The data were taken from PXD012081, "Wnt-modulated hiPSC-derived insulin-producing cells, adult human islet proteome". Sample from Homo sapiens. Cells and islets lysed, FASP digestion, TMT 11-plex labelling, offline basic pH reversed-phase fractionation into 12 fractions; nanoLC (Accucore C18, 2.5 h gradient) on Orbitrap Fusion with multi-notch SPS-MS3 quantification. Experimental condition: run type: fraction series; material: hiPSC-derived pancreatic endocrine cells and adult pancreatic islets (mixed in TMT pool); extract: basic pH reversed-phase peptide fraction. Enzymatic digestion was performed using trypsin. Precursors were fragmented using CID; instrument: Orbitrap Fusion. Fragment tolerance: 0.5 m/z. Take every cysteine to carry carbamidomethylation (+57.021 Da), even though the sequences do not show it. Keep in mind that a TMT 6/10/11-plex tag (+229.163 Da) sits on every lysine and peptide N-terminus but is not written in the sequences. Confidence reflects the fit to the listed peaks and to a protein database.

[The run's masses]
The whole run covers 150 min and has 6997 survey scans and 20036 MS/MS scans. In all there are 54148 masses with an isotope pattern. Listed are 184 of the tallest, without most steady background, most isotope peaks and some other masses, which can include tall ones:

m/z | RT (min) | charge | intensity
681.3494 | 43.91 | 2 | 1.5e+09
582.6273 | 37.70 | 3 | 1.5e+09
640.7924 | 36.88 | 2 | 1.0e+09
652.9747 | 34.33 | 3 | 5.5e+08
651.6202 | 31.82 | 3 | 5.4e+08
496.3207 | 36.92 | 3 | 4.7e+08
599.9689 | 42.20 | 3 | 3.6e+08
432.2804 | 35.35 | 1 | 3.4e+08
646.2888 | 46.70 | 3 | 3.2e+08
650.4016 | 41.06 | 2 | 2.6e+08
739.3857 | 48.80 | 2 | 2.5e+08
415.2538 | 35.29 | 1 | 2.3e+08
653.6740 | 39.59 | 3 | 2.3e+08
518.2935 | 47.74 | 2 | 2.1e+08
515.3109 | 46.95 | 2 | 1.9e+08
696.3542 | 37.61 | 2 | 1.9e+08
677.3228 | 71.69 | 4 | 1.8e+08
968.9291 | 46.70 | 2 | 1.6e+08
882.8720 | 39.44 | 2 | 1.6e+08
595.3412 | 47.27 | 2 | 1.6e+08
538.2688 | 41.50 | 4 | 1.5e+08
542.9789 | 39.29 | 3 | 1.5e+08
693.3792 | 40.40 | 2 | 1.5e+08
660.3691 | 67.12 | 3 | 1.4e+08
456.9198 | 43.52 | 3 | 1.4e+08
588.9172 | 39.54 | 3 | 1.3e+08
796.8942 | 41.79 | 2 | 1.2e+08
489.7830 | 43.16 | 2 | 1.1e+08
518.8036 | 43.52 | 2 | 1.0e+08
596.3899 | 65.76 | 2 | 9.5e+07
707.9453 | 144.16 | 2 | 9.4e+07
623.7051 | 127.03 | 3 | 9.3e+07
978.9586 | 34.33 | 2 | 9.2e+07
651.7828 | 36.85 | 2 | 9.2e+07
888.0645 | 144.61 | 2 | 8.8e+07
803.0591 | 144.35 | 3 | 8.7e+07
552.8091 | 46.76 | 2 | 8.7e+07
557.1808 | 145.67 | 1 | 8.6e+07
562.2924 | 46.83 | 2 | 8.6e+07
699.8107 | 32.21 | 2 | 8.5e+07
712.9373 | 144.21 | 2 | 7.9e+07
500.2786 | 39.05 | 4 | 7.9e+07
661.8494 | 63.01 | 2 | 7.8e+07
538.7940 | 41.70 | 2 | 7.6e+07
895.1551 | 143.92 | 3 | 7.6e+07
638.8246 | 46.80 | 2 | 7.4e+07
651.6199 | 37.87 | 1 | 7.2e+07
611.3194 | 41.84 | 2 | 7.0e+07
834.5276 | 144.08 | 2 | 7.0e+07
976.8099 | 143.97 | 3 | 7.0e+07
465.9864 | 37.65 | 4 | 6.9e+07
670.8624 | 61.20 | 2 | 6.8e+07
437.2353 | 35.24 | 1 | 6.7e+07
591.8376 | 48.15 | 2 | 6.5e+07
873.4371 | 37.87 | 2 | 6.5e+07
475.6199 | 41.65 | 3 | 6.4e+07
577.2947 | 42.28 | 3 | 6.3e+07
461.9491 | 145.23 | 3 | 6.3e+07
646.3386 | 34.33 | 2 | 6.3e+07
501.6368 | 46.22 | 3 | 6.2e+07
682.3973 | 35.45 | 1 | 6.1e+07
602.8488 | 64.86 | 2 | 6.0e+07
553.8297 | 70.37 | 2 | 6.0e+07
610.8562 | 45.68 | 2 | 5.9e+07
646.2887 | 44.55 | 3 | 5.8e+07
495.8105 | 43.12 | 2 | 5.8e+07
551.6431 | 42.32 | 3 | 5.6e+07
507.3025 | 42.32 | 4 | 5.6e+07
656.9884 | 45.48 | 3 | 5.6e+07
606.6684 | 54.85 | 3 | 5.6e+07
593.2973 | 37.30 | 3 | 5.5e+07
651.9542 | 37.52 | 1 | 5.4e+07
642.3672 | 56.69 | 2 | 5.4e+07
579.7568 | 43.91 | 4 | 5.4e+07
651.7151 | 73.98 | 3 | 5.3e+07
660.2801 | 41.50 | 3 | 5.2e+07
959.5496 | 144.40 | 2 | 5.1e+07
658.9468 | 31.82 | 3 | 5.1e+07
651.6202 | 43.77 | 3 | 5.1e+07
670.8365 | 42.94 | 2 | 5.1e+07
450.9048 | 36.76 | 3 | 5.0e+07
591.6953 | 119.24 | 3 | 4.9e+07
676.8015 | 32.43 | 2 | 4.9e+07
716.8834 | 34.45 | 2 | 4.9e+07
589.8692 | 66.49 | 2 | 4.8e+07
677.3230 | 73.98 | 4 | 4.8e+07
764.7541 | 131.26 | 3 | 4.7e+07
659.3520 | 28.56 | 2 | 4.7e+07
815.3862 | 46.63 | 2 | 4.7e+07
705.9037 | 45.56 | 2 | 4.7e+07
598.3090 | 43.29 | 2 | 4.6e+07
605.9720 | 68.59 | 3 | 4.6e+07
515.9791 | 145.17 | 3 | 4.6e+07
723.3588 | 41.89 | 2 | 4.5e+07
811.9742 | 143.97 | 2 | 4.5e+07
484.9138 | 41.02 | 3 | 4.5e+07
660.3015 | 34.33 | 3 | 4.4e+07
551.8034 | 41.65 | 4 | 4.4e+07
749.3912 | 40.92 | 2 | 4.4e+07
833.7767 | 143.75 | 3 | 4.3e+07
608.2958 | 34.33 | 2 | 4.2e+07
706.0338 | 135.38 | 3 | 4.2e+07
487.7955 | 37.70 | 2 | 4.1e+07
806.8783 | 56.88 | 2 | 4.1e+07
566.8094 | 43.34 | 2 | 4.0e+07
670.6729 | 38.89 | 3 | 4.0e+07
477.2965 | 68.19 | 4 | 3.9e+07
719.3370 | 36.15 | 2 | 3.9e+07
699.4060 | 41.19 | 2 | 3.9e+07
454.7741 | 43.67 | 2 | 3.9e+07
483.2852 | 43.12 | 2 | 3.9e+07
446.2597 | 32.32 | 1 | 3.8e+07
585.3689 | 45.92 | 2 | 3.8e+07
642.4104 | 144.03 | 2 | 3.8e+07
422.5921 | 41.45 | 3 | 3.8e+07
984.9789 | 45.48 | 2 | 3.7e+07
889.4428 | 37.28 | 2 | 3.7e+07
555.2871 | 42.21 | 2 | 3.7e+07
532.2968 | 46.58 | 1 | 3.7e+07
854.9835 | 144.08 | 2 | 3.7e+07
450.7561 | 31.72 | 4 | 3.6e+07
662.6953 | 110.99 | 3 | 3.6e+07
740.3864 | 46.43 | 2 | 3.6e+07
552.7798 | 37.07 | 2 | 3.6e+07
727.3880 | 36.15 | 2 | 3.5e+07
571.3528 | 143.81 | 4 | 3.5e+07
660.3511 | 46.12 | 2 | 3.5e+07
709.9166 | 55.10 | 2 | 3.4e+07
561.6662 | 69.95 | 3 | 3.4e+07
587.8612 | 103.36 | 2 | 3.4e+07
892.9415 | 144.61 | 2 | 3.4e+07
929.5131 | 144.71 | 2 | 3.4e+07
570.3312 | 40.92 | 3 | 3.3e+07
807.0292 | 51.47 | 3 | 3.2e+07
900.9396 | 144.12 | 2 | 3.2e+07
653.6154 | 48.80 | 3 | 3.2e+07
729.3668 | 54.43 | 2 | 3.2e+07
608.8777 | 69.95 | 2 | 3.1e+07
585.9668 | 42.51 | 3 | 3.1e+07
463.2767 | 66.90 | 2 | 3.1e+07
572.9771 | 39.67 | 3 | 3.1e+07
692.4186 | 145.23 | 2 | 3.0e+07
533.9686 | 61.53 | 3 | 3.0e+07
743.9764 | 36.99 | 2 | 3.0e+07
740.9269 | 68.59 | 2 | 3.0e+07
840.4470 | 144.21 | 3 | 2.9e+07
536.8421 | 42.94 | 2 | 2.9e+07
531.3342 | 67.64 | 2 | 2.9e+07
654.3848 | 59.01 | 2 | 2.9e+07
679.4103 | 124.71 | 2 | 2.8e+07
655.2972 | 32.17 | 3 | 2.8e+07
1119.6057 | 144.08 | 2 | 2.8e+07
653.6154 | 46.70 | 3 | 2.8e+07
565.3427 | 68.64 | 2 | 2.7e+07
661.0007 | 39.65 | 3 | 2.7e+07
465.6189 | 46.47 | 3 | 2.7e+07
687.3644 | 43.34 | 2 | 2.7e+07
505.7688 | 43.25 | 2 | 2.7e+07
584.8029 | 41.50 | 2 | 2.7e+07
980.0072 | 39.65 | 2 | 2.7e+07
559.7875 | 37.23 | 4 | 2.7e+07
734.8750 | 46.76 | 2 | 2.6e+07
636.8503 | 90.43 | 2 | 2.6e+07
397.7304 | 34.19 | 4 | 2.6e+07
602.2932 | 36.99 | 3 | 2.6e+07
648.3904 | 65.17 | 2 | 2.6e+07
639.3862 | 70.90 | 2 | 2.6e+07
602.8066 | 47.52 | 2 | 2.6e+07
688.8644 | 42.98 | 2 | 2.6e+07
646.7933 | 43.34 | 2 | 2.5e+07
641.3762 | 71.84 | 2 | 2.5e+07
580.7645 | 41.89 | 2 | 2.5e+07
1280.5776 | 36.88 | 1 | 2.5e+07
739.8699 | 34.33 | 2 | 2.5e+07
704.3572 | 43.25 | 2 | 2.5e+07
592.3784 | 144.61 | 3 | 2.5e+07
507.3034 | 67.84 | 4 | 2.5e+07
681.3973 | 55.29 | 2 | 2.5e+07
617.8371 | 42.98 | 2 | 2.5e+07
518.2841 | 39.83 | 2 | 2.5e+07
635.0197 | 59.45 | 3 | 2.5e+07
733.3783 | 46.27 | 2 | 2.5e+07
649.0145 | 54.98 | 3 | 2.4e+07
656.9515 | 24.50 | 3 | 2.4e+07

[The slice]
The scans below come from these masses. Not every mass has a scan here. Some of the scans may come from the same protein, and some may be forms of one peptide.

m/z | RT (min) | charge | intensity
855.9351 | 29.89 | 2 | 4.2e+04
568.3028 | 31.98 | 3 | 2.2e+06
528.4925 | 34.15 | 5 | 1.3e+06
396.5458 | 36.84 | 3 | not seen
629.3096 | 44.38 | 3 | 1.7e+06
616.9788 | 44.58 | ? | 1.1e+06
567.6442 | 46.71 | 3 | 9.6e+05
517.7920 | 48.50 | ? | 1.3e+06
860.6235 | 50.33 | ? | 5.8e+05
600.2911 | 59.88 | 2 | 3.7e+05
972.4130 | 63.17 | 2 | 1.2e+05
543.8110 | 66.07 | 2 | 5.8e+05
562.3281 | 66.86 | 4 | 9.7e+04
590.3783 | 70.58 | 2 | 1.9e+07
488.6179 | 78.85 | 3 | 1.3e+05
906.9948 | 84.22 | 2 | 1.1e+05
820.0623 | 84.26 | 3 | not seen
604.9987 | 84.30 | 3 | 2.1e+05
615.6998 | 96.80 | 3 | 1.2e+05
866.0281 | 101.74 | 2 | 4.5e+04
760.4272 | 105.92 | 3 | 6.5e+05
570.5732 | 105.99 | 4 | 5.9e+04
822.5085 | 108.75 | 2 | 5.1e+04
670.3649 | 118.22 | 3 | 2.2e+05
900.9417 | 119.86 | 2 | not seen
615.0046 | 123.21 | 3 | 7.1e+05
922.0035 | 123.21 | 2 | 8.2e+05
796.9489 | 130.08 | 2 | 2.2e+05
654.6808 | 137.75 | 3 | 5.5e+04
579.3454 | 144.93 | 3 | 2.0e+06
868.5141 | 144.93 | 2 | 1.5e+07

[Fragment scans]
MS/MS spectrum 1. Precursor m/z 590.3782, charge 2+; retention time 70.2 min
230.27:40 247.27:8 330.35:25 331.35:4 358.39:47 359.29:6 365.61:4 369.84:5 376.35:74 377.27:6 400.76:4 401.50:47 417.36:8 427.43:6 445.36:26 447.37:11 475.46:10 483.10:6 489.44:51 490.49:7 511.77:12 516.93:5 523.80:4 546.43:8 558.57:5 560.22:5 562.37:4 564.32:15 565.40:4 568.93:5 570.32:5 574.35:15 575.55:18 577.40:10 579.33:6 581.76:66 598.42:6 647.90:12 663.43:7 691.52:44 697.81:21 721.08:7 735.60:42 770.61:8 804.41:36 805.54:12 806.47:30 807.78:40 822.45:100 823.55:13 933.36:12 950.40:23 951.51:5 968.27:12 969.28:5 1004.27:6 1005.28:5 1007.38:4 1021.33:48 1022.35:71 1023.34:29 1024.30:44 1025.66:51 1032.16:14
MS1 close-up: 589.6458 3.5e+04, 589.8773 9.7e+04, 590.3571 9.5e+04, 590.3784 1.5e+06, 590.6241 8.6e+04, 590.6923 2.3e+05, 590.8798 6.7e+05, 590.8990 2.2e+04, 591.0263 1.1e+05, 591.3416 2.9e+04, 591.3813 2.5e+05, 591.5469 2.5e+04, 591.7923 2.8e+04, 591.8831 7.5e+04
Peaks accounted for:
376.35	y1
475.46	y2
577.40	b3
804.41	b6
358.39	y1-H2O
581.76	prec-H2O 2+
805.54	b6 isotope
ID: FLSAGVK
Confidence: tentative, 40%
Also possible: FLLGGSK (tentative, 40%)

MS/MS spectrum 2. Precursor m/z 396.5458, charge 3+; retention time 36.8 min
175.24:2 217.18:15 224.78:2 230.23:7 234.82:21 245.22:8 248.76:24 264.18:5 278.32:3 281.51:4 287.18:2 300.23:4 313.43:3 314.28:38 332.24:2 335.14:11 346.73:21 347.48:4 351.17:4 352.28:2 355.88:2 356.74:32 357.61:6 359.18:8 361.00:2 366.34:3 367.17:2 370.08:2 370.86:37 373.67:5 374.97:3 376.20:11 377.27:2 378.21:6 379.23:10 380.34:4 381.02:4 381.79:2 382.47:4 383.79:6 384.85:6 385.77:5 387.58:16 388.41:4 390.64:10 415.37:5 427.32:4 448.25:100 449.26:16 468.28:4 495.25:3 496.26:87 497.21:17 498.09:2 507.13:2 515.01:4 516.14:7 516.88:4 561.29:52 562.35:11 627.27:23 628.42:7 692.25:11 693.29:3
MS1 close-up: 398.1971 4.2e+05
Peaks accounted for:
335.14	y2
448.25	y3
561.29	y4
692.25	y5
346.73	y5 2+
359.18	b1
496.26	b2
248.76	b2 2+
627.27	b3
314.28	b3 2+
370.86	b4 2+
468.28	a2
390.64	prec-H2O 3+
449.26	y3 isotope
497.21	b2 isotope
562.35	y4 isotope
628.42	b3 isotope
693.29	y5 isotope
ID: EHMILCR
Confidence: firm, 99%

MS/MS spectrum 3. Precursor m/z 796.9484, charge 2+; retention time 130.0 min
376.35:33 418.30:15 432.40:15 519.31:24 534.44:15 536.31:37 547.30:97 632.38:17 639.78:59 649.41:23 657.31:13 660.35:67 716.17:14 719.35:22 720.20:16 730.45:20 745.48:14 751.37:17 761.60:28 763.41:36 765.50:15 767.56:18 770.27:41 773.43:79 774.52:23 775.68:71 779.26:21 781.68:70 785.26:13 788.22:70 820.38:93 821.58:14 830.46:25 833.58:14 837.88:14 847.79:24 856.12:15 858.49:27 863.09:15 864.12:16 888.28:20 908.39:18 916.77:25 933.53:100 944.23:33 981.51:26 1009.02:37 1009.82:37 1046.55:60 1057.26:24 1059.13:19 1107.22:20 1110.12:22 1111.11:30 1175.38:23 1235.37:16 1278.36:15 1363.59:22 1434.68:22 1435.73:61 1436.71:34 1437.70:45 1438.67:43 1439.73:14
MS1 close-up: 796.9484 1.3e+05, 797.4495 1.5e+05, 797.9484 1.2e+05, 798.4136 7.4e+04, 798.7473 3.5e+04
Peaks accounted for:
376.35	y1
536.31	y2
649.41	y3
763.41	y4
820.38	y5
933.53	y6
1046.55	y7
418.30	b2
547.30	b3
660.35	b4
773.43	b5
830.46	b6
519.31	a3 or y2-NH3
632.38	a4 or y3-NH3
745.48	a5 or y4-H2O
788.22	prec-H2O 2+
774.52	b5 isotope
ID: GMEILGNLCK
Confidence: firm, 99%

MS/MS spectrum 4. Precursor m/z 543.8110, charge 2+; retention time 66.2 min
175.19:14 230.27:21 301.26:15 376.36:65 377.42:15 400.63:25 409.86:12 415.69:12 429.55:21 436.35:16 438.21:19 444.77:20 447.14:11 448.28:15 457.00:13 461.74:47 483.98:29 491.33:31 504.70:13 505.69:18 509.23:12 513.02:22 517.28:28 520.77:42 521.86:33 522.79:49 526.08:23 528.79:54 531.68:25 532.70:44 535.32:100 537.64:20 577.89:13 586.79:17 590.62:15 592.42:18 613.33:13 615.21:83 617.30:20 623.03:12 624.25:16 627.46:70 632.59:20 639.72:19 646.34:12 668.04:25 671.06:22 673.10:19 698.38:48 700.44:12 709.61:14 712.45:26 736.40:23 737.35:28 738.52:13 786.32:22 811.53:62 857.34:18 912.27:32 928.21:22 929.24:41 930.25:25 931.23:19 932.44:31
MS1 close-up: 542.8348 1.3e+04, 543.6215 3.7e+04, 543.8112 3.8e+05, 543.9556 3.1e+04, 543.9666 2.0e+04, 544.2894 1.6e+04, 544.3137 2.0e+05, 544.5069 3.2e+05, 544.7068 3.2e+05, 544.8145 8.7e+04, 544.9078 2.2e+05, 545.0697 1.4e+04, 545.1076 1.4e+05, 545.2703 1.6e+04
Peaks accounted for:
175.19	y1
786.32	y6
301.26	b1
448.28	b2
698.38	b4
811.53	b5
912.27	b6
517.28	b3-H2O
ID: AFSYLTR
Confidence: firm, 98%

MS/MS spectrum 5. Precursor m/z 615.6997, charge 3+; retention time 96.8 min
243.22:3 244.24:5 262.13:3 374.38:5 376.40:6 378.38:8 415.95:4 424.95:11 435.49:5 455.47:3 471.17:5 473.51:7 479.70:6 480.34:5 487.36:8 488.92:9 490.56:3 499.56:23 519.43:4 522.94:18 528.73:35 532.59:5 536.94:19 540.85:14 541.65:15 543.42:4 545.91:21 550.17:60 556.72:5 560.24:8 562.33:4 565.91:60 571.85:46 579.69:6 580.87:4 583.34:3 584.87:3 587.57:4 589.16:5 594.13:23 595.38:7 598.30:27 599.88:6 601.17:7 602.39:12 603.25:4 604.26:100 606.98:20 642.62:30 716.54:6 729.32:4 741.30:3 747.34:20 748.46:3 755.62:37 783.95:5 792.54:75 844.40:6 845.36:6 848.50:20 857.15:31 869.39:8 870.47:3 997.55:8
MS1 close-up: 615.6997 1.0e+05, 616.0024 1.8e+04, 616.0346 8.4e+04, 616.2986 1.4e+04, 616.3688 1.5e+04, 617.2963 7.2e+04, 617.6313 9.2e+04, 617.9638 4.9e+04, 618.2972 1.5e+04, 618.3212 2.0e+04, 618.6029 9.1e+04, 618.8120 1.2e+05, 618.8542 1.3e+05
Peaks accounted for:
262.13	y2
747.34	y4
848.50	y5
424.95	y5 2+
488.92	y6 2+
545.91	y7 2+
543.42	b3
642.62	b4
755.62	b5
378.38	b5 2+
869.39	b6
435.49	b6 2+
997.55	b7
499.56	b7 2+
550.17	b8 2+
792.54	b10 2+
857.15	b11 2+
536.94	y7-H2O 2+
540.85	b8-H2O 2+
602.39	y8 2+ or y3-NH3
748.46	y4 isotope
870.47	b6 isotope
ID: VLTVINQTQKEN
Confidence: firm, 99%

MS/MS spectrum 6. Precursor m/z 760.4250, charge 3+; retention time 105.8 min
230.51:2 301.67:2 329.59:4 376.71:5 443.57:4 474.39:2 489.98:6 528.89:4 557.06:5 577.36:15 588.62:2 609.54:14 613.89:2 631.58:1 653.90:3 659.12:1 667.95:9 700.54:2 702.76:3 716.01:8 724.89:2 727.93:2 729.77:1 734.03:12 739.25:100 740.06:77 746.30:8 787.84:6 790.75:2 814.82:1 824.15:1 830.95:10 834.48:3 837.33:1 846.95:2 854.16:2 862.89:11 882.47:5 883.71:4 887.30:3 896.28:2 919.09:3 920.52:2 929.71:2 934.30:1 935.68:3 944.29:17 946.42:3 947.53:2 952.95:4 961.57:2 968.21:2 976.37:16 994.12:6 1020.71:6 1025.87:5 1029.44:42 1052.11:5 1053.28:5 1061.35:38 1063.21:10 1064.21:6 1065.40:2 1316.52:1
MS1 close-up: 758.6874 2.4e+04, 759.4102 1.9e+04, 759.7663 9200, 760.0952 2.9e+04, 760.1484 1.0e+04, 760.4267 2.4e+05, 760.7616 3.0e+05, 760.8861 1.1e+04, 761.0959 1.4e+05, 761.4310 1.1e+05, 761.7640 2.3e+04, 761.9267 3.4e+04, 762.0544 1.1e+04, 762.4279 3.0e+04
Peaks accounted for:
376.71	y1
702.76	y4
862.89	y13 2+
976.37	y15 2+
329.59	b1
443.57	b2
787.84	b6
716.01	b11 2+
952.95	b15 2+
887.30	b14-H2O 2+
301.67	a1
ID: VNIGSSFENRPM(ox)NVLK
Confidence: firm, 99%

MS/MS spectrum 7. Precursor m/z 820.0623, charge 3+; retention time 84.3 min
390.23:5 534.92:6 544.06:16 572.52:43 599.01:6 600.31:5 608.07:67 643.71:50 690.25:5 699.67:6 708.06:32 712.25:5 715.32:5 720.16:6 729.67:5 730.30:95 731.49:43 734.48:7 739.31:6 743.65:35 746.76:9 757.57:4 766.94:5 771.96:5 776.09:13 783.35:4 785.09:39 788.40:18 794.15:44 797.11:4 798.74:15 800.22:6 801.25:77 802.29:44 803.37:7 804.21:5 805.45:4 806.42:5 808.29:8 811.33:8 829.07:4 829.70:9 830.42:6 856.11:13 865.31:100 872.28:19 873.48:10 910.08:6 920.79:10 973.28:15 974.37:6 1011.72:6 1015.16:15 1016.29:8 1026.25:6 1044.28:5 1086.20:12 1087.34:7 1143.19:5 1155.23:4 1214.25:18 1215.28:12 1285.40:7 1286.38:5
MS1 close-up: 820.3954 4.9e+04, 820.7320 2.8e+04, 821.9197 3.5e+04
Peaks accounted for:
730.30	y6
801.25	y7
872.28	y8
973.28	y9
1044.28	y10
600.31	b3
715.32	b4
1015.16	b7
1086.20	b8
1143.19	b9
1214.25	b10
1285.40	b11
643.71	b11 2+
708.06	b12 2+
743.65	b13 2+
794.15	b14 2+
829.70	b15 2+
865.31	b16 2+
712.25	y6-H2O
920.79	y19-H2O 2+
731.49	y6 isotope
802.29	y7 isotope
873.48	y8 isotope
974.37	y9 isotope
1016.29	b7 isotope
1087.34	b8 isotope
1215.28	b10 isotope
1286.38	b11 isotope
ID: CPLDDGQAGAAEATAAPTLEDR
Confidence: firm, 99%

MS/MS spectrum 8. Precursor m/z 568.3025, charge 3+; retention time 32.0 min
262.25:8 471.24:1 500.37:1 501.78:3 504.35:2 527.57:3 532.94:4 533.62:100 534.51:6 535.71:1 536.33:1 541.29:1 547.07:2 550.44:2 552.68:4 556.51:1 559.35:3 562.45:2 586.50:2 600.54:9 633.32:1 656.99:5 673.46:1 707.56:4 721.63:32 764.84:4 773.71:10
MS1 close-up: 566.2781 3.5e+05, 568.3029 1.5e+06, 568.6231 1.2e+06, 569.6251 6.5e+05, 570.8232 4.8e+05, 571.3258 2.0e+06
Peaks accounted for:
262.25	y2
552.68	y9 2+
656.99	b9 2+
721.63	b10 2+
764.84	b11 2+
600.54	b8 2+ or b3
562.45	prec-H2O 3+
ID: QLERENAELESR
Confidence: firm, 99%

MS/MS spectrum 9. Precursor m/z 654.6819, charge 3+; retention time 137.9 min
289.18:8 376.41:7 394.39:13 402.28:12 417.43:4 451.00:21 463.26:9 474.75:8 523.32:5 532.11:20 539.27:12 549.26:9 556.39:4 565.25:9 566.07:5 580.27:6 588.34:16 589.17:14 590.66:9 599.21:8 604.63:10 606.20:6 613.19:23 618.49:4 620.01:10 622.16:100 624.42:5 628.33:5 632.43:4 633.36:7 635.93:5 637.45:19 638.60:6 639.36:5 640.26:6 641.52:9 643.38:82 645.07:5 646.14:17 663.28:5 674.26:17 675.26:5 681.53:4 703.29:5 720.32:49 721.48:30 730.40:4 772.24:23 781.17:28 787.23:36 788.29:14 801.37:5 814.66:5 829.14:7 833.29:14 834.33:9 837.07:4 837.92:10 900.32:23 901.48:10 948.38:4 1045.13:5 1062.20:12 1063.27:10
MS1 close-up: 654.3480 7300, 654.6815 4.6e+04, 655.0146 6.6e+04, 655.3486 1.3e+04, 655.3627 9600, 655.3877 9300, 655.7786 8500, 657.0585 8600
Peaks accounted for:
289.18	y2
402.28	y3
549.26	y4
663.28	y5
720.32	y6
833.29	y7
948.38	y8
474.75	y8 2+
1062.20	y9
588.34	y10 2+
674.26	b4
787.23	b5
900.32	b6
565.25	b8 2+
622.16	b9 2+
781.17	b12 2+
703.29	y6-NH3
532.11	y4-NH3 or y9 2+
646.14	y5-NH3 or a4
675.26	b4 isotope
721.48	y6 isotope
788.29	b5 isotope
834.33	y7 isotope
901.48	b6 isotope
1063.27	y9 isotope
ID: NNSELLNN(deam)LGNFINR
Confidence: good, 85%
Also possible: NNSELLN(deam)NLGNFINR (speculative, 10%)

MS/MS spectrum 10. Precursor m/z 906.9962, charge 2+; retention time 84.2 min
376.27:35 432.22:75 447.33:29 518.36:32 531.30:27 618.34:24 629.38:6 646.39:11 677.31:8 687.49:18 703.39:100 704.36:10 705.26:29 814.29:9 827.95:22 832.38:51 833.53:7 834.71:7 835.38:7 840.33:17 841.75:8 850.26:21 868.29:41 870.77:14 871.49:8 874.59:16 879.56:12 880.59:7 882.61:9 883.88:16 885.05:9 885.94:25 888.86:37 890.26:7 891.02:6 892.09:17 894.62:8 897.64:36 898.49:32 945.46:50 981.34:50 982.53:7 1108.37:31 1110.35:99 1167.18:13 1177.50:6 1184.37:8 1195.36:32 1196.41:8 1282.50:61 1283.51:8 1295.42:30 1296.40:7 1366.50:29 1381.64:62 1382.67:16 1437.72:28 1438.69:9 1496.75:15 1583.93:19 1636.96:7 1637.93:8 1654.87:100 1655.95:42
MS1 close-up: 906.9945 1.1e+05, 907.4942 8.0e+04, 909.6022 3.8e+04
Peaks accounted for:
376.27	y1
447.33	y2
518.36	y3
646.39	y4
703.39	y5
832.38	y6
945.46	y7
1108.37	y8
1195.36	y9
1282.50	y10
1381.64	y11
1496.75	y12
432.22	b2
531.30	b3
618.34	b4
705.26	b5
868.29	b6
981.34	b7
1110.35	b8
1295.42	b10
1366.50	b11
1437.72	b12
629.38	y4-NH3
814.29	y6-H2O
1177.50	y9-H2O
850.26	b6-H2O
677.31	a5
840.33	a6
897.64	prec-H2O 2+
704.36	y5 isotope
833.53	y6 isotope
982.53	b7 isotope
1196.41	y9 isotope
1283.51	y10 isotope
1296.40	b10 isotope
1382.67	y11 isotope
1438.69	b12 isotope
ID: SDVSSYLEGQAAK
Confidence: good, 90%

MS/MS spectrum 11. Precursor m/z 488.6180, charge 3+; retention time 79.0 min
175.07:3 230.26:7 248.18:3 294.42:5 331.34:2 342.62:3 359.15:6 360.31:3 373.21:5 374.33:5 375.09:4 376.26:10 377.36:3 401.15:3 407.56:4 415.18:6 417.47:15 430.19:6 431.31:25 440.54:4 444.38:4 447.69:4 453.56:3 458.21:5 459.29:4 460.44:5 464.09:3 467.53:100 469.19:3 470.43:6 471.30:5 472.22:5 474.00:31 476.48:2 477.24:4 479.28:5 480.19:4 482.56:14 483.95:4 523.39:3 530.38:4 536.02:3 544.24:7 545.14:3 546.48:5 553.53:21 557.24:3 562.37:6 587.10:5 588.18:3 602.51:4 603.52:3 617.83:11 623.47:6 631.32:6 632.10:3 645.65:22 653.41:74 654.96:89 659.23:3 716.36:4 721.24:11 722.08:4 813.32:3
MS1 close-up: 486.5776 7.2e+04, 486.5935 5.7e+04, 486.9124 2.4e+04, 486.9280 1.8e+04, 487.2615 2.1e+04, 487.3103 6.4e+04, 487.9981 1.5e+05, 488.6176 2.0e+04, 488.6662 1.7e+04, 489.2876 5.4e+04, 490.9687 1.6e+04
Peaks accounted for:
376.26	y1
562.37	y2
474.00	b2
716.36	b4
482.56	prec-H2O 3+
ID: FPLEWWK
Confidence: tentative, 45%
Also possible: M(ox)PIEIVCK (speculative, 10%)

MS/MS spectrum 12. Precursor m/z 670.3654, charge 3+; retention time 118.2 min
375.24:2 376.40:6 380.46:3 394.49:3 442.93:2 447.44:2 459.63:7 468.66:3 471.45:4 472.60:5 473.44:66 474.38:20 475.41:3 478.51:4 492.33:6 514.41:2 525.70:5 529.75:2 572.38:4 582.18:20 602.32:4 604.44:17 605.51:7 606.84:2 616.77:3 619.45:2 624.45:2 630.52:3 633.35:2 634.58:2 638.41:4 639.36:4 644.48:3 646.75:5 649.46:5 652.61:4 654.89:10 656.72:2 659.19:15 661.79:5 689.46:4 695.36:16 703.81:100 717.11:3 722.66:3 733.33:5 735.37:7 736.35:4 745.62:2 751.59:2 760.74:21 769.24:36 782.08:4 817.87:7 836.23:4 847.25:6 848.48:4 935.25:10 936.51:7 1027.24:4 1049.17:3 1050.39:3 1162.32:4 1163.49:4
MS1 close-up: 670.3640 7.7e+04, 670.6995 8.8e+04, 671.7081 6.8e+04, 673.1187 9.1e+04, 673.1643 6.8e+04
Peaks accounted for:
376.40	y1
473.44	y2
604.44	y3
733.33	y4
572.38	b3
735.37	b4
935.25	b6
582.18	b8 2+
703.81	b10 2+
769.24	y11 2+ or b11 2+
474.38	y2 isotope
605.51	y3 isotope
736.35	b4 isotope
ID: DQVYTVNLNEMPK
Confidence: firm, 99%

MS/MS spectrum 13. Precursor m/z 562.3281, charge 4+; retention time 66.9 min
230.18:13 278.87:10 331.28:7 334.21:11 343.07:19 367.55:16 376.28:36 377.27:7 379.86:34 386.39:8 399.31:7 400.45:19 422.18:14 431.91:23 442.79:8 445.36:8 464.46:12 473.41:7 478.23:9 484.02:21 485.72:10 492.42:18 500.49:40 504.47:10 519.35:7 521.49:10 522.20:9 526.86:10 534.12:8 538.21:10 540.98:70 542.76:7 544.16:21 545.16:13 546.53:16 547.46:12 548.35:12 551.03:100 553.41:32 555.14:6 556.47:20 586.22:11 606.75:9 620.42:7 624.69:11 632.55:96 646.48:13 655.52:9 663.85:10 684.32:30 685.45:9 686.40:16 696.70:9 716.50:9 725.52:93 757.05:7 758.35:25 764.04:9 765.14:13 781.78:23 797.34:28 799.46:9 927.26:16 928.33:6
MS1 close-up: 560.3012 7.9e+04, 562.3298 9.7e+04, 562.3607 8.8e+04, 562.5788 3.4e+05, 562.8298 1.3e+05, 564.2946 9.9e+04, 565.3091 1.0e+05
Peaks accounted for:
376.28	y1
431.91	y3 2+
500.49	y4 2+
551.03	y5 2+
632.55	y6 2+
422.18	y6 3+
725.52	y7 2+
331.28	b1
556.47	b3
684.32	b4
797.34	b5
399.31	b5 2+
492.42	b6 2+
538.21	b3-H2O
624.69	b8 2+ or b11 3+
716.50	y2-NH3 or y7-H2O 2+
377.27	y1 isotope
685.45	b4 isotope
ID: TPQQLWYTHEKK
Confidence: firm, 99%

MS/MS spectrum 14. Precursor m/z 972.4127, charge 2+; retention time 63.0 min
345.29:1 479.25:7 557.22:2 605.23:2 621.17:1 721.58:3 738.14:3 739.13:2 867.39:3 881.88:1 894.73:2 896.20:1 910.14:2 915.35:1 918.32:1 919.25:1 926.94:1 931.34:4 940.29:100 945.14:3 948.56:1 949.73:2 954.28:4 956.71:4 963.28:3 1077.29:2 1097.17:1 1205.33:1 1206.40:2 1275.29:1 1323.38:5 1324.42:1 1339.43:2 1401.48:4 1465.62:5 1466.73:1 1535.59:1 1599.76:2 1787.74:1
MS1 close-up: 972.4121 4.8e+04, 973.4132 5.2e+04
Peaks accounted for:
479.25	y4
867.39	y7
605.23	b3
1465.62	b10
963.28	prec-H2O 2+
1466.73	b10 isotope
ID: DMEPEM(ox)VCIDSCGR
Confidence: tentative, 45%
Also possible: DM(ox)EPEMVCIDSCGR (tentative, 45%)

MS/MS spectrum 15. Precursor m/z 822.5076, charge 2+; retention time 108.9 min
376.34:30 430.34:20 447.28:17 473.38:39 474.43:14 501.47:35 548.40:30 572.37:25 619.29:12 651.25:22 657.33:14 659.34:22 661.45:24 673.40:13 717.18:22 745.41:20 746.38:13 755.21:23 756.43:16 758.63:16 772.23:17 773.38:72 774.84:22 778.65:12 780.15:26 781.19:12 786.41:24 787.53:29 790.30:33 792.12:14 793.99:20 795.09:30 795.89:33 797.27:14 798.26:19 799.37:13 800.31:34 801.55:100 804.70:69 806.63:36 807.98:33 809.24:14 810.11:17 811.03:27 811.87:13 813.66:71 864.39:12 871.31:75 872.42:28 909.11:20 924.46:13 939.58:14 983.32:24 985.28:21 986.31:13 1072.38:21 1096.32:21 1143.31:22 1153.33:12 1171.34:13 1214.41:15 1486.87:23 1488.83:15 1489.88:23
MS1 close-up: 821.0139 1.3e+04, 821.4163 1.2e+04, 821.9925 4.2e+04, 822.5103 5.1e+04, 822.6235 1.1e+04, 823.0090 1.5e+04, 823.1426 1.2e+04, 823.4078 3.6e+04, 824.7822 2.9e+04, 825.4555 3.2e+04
Peaks accounted for:
376.34	y1
447.28	y2
548.40	y3
661.45	y4
871.31	y6
430.34	b2
501.47	b3
572.37	b4
659.34	b5
773.38	b6
473.38	a3
813.66	prec-H2O 2+
872.42	y6 isotope
ID: SLAASNPILTAK
Confidence: firm, 99%

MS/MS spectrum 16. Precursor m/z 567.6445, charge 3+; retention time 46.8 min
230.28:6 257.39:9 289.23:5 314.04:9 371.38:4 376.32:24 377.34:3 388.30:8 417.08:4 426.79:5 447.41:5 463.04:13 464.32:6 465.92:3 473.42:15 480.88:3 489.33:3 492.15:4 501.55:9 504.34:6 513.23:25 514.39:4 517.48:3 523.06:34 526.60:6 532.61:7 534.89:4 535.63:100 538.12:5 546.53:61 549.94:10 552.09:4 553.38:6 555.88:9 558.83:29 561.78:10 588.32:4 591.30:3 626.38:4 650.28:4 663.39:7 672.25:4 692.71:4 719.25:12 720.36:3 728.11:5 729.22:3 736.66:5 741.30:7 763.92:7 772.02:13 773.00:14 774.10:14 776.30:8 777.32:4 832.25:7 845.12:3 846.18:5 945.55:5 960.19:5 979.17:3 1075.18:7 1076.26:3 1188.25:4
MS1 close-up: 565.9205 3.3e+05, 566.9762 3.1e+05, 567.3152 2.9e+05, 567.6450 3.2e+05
Peaks accounted for:
376.32	y1
513.23	y2
257.39	y2 2+
626.38	y3
314.04	y3 2+
741.30	y4
555.88	y7 2+
504.34	b2
591.30	b3
719.25	b4
832.25	b5
538.12	b7 2+
663.39	b9 2+
561.78	prec-H2O 3+
377.34	y1 isotope
514.39	y2 isotope
720.36	b4 isotope
ID: NCSQLQDLHK
Confidence: firm, 99%

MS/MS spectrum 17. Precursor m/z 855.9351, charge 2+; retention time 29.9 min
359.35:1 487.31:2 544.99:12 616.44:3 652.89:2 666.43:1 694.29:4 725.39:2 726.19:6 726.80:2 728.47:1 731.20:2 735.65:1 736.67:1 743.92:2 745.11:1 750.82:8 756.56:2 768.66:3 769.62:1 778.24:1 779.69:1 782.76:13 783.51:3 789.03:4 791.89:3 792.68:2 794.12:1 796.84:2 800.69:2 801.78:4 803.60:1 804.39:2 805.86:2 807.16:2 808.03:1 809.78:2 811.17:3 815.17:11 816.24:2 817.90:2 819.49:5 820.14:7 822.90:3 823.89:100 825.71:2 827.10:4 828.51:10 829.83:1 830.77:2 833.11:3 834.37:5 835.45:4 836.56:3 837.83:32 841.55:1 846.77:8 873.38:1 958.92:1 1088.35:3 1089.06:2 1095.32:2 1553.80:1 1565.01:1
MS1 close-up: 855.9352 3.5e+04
Peaks accounted for:
487.31	b2
616.44	b3
544.99	b5 2+
782.76	b9 2+
846.77	prec-H2O 2+
ID: EQEKDSEM(ox)LQ
Confidence: good, 90%

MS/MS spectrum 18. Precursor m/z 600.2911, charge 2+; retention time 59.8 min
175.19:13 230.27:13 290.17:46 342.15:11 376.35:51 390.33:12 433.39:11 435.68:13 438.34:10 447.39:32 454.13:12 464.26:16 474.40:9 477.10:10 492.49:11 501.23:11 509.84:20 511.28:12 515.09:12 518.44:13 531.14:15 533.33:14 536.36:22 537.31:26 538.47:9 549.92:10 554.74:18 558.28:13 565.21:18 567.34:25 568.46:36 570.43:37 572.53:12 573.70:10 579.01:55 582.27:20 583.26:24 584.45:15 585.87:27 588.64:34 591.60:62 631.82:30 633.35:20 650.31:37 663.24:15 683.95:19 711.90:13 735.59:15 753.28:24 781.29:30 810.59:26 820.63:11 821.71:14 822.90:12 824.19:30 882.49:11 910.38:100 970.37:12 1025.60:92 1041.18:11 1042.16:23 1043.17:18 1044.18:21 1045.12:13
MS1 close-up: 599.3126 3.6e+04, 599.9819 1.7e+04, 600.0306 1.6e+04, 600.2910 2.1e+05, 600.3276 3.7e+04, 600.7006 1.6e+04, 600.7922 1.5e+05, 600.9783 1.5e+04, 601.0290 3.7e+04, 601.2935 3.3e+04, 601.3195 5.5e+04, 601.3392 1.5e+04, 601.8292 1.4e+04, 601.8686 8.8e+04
Peaks accounted for:
175.19	y1
290.17	y2
663.24	y5
810.59	y6
390.33	b1
537.31	b2
650.31	b3
781.29	b4
910.38	b5
1025.60	b6
591.60	prec-H2O 2+
538.47	b2 isotope
ID: CFIMEDR
Confidence: firm, 98%

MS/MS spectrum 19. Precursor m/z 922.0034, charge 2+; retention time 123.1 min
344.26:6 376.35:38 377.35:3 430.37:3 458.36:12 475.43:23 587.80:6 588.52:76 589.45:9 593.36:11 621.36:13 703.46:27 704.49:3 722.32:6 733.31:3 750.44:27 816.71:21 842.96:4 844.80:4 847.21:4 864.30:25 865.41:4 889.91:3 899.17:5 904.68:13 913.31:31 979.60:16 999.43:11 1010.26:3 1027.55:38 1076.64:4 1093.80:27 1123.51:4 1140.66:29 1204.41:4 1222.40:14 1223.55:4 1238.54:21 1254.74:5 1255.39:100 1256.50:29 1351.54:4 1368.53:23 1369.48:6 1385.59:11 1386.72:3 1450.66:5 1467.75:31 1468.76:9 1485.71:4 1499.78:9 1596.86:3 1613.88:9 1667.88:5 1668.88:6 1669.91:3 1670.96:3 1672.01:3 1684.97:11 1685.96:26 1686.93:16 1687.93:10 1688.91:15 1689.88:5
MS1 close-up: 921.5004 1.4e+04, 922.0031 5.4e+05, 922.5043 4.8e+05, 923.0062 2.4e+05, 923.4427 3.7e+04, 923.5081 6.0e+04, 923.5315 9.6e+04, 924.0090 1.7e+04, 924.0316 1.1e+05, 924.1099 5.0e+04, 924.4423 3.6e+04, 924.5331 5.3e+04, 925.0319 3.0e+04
Peaks accounted for:
376.35	y1
475.43	y2
588.52	y3
703.46	y4
816.71	y5
979.60	y6
1093.80	y7
1385.59	y9
1499.78	y10
344.26	b1
458.36	b2
621.36	b3
750.44	b4
864.30	b5
1027.55	b6
1140.66	b7
1255.39	b8
1368.53	b9
1467.75	b10
1076.64	y7-NH3
733.31	b4-NH3
1123.51	b7-NH3
1238.54	b8-NH3
1450.66	b10-NH3
430.37	a2
593.36	a3
722.32	a4
913.31	prec-H2O 2+
377.35	y1 isotope
589.45	y3 isotope
704.49	y4 isotope
865.41	b5 isotope
1256.50	b8 isotope
1369.48	b9 isotope
1386.72	y9 isotope
1468.76	b10 isotope
ID: NNYENYIDIVK
Confidence: firm, 99%

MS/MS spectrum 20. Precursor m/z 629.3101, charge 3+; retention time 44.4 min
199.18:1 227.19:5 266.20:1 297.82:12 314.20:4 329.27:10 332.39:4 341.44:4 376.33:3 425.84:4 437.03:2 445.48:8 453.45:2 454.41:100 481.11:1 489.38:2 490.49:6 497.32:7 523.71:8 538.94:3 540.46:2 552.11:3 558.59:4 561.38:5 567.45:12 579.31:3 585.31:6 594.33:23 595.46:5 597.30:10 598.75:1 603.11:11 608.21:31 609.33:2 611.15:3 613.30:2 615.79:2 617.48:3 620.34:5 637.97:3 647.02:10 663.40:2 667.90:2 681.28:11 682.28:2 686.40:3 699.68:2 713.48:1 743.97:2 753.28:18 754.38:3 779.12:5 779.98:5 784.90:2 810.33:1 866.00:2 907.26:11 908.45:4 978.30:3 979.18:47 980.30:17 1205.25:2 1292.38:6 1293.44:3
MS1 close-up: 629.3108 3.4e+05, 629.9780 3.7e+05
Peaks accounted for:
329.27	y3
497.32	y5
594.33	y6
297.82	y6 2+
681.28	y7
810.33	y8
907.26	y9
454.41	y9 2+
567.45	y11 2+
753.28	b5
979.18	b7
538.94	b8 2+
603.11	b9 2+
1292.38	b10
647.02	b10 2+
620.34	b4-H2O
686.40	b11-H2O 2+
595.46	y6 isotope
682.28	y7 isotope
754.38	b5 isotope
908.45	y9 isotope
980.30	b7 isotope
1293.44	b10 isotope
ID: TGYSDPEPESPPAPGR
Confidence: firm, 99%

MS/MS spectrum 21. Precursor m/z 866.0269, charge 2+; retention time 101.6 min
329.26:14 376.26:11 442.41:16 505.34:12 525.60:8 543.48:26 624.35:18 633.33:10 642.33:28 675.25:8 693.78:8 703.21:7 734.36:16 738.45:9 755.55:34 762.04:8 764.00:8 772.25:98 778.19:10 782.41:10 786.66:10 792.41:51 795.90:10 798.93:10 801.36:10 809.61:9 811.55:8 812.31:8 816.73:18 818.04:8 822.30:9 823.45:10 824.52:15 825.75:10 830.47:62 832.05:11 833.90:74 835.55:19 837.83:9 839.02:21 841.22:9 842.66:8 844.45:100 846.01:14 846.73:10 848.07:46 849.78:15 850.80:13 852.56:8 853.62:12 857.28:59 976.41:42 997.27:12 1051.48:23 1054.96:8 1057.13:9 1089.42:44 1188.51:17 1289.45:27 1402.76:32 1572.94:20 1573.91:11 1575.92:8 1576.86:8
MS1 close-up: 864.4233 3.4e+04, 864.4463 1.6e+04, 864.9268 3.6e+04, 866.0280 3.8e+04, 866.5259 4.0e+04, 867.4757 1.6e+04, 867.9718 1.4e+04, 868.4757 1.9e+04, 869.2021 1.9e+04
Compared with scan 5, this peptide measures about 114.04 Da lighter. Shared peaks include that scan's b3, b4, b5 and b10 2+. Shifted by that mass: that scan's y4 to 633.33 (y3 here), y5 to 734.36 (y4 here).
Peaks accounted for:
505.34	y2
633.33	y3
734.36	y4
976.41	y6
1089.42	y7
1188.51	y8
1289.45	y9
1402.76	y10
329.26	b1
442.41	b2
543.48	b3
642.33	b4
755.55	b5
792.41	b10 2+
624.35	b4-H2O
852.56	b6-NH3
857.28	prec-H2O 2+
ID: VLTVINQTQKE
Confidence: firm, 99%

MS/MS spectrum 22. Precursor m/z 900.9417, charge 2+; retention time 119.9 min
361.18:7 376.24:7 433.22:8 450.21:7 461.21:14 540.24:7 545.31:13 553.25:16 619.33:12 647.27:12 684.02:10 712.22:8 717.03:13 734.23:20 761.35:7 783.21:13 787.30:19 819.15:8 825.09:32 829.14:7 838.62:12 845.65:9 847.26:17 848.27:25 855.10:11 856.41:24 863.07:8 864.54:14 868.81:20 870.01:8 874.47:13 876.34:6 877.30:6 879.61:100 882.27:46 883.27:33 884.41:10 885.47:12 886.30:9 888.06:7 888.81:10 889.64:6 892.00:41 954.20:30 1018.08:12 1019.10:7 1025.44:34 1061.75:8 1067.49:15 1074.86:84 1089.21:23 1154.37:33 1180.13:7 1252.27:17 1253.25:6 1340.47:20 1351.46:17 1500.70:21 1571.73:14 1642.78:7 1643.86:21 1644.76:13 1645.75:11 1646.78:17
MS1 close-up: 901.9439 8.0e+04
Peaks accounted for:
450.21	y4
712.22	y6
783.21	y7
954.20	y9
1067.49	y10
1154.37	y11
1340.47	y12
1500.70	y13
461.21	b2
647.27	b3
734.23	b4
847.26	b5
1089.21	b8
1252.27	b9
1351.46	b10
829.14	b5-H2O
433.22	a2
619.33	a3
819.15	a5
876.34	a6
892.00	prec-H2O 2+
1253.25	b9 isotope
ID: ACWSLGNAYVSMGR
Confidence: firm, 99%

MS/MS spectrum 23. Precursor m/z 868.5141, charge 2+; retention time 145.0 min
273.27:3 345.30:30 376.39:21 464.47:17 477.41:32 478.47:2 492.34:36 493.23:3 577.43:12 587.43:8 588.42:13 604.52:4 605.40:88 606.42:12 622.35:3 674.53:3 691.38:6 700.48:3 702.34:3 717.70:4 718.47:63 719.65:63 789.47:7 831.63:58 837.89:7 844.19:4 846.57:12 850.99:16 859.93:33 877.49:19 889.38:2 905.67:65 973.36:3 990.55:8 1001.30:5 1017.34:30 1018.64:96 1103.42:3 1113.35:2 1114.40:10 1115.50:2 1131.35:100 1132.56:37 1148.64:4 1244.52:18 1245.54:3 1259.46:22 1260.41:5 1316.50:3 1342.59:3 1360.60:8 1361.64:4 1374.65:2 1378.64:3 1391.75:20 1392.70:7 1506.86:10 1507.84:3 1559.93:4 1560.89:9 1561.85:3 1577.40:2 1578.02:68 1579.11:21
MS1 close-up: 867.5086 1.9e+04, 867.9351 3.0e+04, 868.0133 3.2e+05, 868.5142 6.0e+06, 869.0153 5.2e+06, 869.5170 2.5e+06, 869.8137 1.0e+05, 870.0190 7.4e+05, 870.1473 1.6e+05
Peaks accounted for:
376.39	y1
477.41	y2
718.47	y4
831.63	y5
1244.52	y8
1391.75	y9
345.30	b1
492.34	b2
719.65	b4
905.67	b5
1018.64	b6
1259.46	b8
1360.60	b9
700.48	y4-H2O
702.34	b4-NH3
464.47	a2
577.43	a3
691.38	a4
877.49	a5
990.55	a6
587.43	b3-H2O or y3-H2O
588.42	y3-NH3 or b3-NH3
605.40	y3 or b3
859.93	prec-H2O 2+
478.47	y2 isotope
493.23	b2 isotope
1245.54	y8 isotope
1260.41	b8 isotope
1361.64	b9 isotope
1392.70	y9 isotope
ID: DFINWLIQTK
Confidence: firm, 99%

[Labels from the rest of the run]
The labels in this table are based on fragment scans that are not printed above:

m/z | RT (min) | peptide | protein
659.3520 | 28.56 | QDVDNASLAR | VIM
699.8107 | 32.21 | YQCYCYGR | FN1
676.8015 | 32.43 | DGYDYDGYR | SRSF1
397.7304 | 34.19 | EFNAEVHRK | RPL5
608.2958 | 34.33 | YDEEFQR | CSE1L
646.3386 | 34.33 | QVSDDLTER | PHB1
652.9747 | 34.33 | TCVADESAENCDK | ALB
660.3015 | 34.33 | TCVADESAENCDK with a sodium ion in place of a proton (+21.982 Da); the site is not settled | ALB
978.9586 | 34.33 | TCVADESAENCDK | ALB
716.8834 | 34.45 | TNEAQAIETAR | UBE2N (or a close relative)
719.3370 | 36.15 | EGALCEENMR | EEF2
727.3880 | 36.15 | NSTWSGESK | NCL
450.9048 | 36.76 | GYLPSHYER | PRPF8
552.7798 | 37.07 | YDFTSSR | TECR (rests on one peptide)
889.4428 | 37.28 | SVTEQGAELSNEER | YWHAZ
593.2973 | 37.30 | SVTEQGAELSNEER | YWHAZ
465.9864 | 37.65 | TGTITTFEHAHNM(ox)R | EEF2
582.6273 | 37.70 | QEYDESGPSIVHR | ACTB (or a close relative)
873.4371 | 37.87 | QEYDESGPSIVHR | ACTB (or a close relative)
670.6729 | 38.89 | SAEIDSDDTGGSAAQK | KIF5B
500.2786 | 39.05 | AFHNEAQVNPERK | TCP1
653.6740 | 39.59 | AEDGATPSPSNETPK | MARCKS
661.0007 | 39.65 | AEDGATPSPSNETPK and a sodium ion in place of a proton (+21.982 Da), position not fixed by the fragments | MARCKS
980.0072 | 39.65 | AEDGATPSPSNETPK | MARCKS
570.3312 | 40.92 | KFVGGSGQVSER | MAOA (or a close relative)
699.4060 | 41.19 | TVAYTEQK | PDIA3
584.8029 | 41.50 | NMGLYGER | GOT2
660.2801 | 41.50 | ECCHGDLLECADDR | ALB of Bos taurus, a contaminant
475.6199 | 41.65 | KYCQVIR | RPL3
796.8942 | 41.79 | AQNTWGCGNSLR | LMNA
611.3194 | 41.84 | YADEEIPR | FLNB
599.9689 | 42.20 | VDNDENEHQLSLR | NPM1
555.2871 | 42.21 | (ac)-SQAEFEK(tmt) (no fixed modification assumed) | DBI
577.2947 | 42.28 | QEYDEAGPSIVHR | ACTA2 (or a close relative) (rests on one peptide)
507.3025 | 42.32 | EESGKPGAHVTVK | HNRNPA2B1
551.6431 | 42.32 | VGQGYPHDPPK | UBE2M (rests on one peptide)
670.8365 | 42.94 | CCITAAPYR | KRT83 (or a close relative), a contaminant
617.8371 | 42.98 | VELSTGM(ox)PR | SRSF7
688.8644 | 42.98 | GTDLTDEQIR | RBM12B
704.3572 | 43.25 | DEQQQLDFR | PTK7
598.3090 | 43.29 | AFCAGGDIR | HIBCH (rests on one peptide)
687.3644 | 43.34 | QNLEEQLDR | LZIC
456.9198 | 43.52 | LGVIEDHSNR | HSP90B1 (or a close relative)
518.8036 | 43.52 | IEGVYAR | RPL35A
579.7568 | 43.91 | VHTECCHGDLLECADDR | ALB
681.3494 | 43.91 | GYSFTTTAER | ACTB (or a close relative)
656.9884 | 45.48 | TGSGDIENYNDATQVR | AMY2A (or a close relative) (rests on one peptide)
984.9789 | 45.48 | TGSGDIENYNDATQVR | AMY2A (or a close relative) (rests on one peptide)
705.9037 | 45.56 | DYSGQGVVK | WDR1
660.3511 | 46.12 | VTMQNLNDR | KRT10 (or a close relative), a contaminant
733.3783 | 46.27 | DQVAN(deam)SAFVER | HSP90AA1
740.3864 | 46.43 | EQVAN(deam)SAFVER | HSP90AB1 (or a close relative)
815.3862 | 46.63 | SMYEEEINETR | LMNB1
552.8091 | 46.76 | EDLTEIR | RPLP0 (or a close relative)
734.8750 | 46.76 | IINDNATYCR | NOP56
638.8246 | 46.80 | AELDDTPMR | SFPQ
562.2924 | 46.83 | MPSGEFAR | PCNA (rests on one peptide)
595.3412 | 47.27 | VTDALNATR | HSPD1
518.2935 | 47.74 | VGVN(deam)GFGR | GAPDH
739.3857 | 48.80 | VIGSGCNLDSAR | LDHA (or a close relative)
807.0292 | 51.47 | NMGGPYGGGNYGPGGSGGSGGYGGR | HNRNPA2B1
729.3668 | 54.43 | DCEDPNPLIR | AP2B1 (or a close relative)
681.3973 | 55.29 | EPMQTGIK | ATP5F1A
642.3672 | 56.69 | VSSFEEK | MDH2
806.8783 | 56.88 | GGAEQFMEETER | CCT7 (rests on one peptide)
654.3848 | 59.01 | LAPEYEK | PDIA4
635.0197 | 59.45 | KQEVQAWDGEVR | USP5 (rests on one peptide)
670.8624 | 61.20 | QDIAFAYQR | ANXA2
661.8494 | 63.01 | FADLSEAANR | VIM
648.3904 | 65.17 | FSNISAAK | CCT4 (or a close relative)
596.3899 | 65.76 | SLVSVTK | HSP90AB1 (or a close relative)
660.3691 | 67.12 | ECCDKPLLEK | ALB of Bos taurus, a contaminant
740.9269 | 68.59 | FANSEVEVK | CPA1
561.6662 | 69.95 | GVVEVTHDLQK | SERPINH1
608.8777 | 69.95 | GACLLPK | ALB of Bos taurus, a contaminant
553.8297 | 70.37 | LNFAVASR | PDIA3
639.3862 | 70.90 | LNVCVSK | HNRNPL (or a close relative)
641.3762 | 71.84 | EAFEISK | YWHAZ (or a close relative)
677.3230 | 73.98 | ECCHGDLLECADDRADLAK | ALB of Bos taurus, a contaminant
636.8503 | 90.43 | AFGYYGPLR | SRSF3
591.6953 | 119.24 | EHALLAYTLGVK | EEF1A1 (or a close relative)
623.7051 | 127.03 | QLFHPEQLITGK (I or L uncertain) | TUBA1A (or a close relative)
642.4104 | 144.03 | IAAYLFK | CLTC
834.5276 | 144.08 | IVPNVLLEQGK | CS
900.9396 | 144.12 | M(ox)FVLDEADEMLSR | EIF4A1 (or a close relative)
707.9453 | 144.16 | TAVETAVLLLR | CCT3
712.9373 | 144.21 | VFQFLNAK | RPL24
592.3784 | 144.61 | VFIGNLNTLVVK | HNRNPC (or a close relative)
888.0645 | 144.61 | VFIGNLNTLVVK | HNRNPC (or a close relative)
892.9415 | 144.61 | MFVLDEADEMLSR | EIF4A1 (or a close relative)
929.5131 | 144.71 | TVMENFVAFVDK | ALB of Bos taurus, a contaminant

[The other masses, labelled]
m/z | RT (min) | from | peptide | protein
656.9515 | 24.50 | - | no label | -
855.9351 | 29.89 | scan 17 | EQEKDSEM(ox)LQ | ARID2
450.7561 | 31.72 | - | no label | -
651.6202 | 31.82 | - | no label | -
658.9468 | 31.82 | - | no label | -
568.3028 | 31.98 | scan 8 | QLERENAELESR | -
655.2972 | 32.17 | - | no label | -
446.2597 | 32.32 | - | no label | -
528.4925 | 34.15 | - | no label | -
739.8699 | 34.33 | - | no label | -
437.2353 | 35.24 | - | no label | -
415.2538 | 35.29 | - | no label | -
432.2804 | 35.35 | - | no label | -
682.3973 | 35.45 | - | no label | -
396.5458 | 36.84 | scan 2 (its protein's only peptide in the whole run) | EHMILCR | GSTCD (rests on one peptide)
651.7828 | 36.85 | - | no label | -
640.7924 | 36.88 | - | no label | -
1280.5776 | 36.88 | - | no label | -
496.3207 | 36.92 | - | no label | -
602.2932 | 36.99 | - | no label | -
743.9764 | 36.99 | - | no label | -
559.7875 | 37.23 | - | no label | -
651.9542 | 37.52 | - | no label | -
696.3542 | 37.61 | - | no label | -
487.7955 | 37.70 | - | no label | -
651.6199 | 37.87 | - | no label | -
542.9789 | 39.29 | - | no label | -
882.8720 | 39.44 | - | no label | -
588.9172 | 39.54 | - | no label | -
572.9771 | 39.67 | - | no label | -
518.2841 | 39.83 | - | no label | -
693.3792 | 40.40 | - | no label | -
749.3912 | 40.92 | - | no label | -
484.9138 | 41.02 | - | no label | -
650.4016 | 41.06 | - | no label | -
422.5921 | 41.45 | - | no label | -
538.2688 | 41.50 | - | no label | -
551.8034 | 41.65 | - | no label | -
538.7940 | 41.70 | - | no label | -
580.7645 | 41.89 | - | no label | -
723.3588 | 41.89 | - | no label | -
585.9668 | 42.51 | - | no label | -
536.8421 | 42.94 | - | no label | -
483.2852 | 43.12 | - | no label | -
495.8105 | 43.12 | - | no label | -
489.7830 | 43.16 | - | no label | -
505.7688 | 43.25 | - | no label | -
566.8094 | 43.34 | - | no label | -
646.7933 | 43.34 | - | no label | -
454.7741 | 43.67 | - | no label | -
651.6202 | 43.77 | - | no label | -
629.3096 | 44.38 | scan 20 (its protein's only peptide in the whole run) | TGYSDPEPESPPAPGR | LMF1 (rests on one peptide)
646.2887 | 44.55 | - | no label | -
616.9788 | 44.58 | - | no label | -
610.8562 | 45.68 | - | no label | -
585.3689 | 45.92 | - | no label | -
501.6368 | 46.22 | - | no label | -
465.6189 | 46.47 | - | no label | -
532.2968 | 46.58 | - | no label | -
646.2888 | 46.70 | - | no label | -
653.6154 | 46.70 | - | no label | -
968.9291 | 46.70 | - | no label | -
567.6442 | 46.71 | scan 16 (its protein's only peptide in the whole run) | NCSQLQDLHK | APAF1 (rests on one peptide)
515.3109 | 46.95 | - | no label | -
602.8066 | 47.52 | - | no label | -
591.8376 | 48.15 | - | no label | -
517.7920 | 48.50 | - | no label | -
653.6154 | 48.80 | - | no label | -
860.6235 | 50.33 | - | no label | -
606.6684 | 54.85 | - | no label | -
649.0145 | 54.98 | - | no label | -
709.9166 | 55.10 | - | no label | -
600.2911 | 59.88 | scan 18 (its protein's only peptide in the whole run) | CFIMEDR | CACHD1 (rests on one peptide)
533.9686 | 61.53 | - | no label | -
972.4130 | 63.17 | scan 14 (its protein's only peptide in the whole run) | DMEPEM(ox)VCIDSCGR (site uncertain) | EXOSC3 (rests on one peptide)
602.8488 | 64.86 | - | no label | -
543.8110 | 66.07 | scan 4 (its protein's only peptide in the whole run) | AFSYLTR | EPM2AIP1 (rests on one peptide)
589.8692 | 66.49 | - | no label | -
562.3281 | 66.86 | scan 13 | TPQQLWYTHEKK | UBTF
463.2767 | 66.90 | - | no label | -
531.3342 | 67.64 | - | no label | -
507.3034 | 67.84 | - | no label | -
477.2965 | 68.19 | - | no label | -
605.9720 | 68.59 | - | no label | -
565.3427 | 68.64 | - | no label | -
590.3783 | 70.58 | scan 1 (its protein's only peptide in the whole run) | FLSAGVK (only a guess) | CHST12, if the peptide is right (rests on one peptide)
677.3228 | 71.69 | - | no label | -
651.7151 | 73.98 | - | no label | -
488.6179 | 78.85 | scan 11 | FPLEWWK (only a guess) | -
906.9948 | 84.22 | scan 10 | SDVSSYLEGQAAK | GCG
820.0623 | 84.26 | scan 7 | CPLDDGQAGAAEATAAPTLEDR | GPSM1
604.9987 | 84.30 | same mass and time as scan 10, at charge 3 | SDVSSYLEGQAAK | GCG
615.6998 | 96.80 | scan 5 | VLTVINQTQKEN | RPL35
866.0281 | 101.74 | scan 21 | VLTVINQTQKE | RPL35
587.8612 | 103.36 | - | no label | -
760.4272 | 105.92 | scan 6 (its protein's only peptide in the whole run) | VNIGSSFENRPM(ox)NVLK | CPA2 (rests on one peptide)
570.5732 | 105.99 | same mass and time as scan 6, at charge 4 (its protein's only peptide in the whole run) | VNIGSSFENRPM(ox)NVLK | CPA2 (rests on one peptide)
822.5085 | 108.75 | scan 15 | SLAASNPILTAK | SMG6
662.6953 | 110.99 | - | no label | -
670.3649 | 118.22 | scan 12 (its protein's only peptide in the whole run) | DQVYTVNLNEMPK | SEMA6D (rests on one peptide)
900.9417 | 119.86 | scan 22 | ACWSLGNAYVSMGR | GPSM1
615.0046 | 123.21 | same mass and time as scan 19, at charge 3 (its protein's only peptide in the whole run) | NNYENYIDIVK | NOL9 (rests on one peptide)
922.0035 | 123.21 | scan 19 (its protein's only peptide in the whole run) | NNYENYIDIVK | NOL9 (rests on one peptide)
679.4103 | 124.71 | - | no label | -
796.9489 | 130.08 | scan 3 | GMEILGNLCK | ARID2
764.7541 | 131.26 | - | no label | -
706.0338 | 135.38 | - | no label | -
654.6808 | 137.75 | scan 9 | NNSELLNN(deam)LGNFINR (site uncertain) | MARS1
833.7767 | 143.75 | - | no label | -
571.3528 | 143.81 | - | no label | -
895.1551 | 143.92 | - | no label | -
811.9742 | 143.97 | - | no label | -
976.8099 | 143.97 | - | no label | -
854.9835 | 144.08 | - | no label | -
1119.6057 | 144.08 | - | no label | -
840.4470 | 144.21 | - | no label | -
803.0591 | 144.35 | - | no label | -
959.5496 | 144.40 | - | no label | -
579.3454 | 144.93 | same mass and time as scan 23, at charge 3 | DFINWLIQTK | GCG
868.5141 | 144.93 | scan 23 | DFINWLIQTK | GCG
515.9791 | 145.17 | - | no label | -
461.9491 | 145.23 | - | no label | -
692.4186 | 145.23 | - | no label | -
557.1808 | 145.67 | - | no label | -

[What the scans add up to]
- Scans 3 and 17: 2 peptides of AT-rich interactive domain-containing protein 2 (ARID2, Q68CP9). These scans cover residues 374-383 and 1826-1835 of its 1835 residues.
- Scans 5 and 21: 2 peptides of Large ribosomal subunit protein uL29 (RPL35, P42766). These scans cover residues 57-68 of its 123 residues.
- Scans 7 and 22: 2 peptides of G-protein-signaling modulator 1 (GPSM1, Q86YR5). These scans cover residues 331-344 and 515-536 of its 675 residues.
- Scans 10 and 23: 2 peptides of Pro-glucagon (GCG, P01275). These scans cover residues 105-117 and 166-175 of its 180 residues.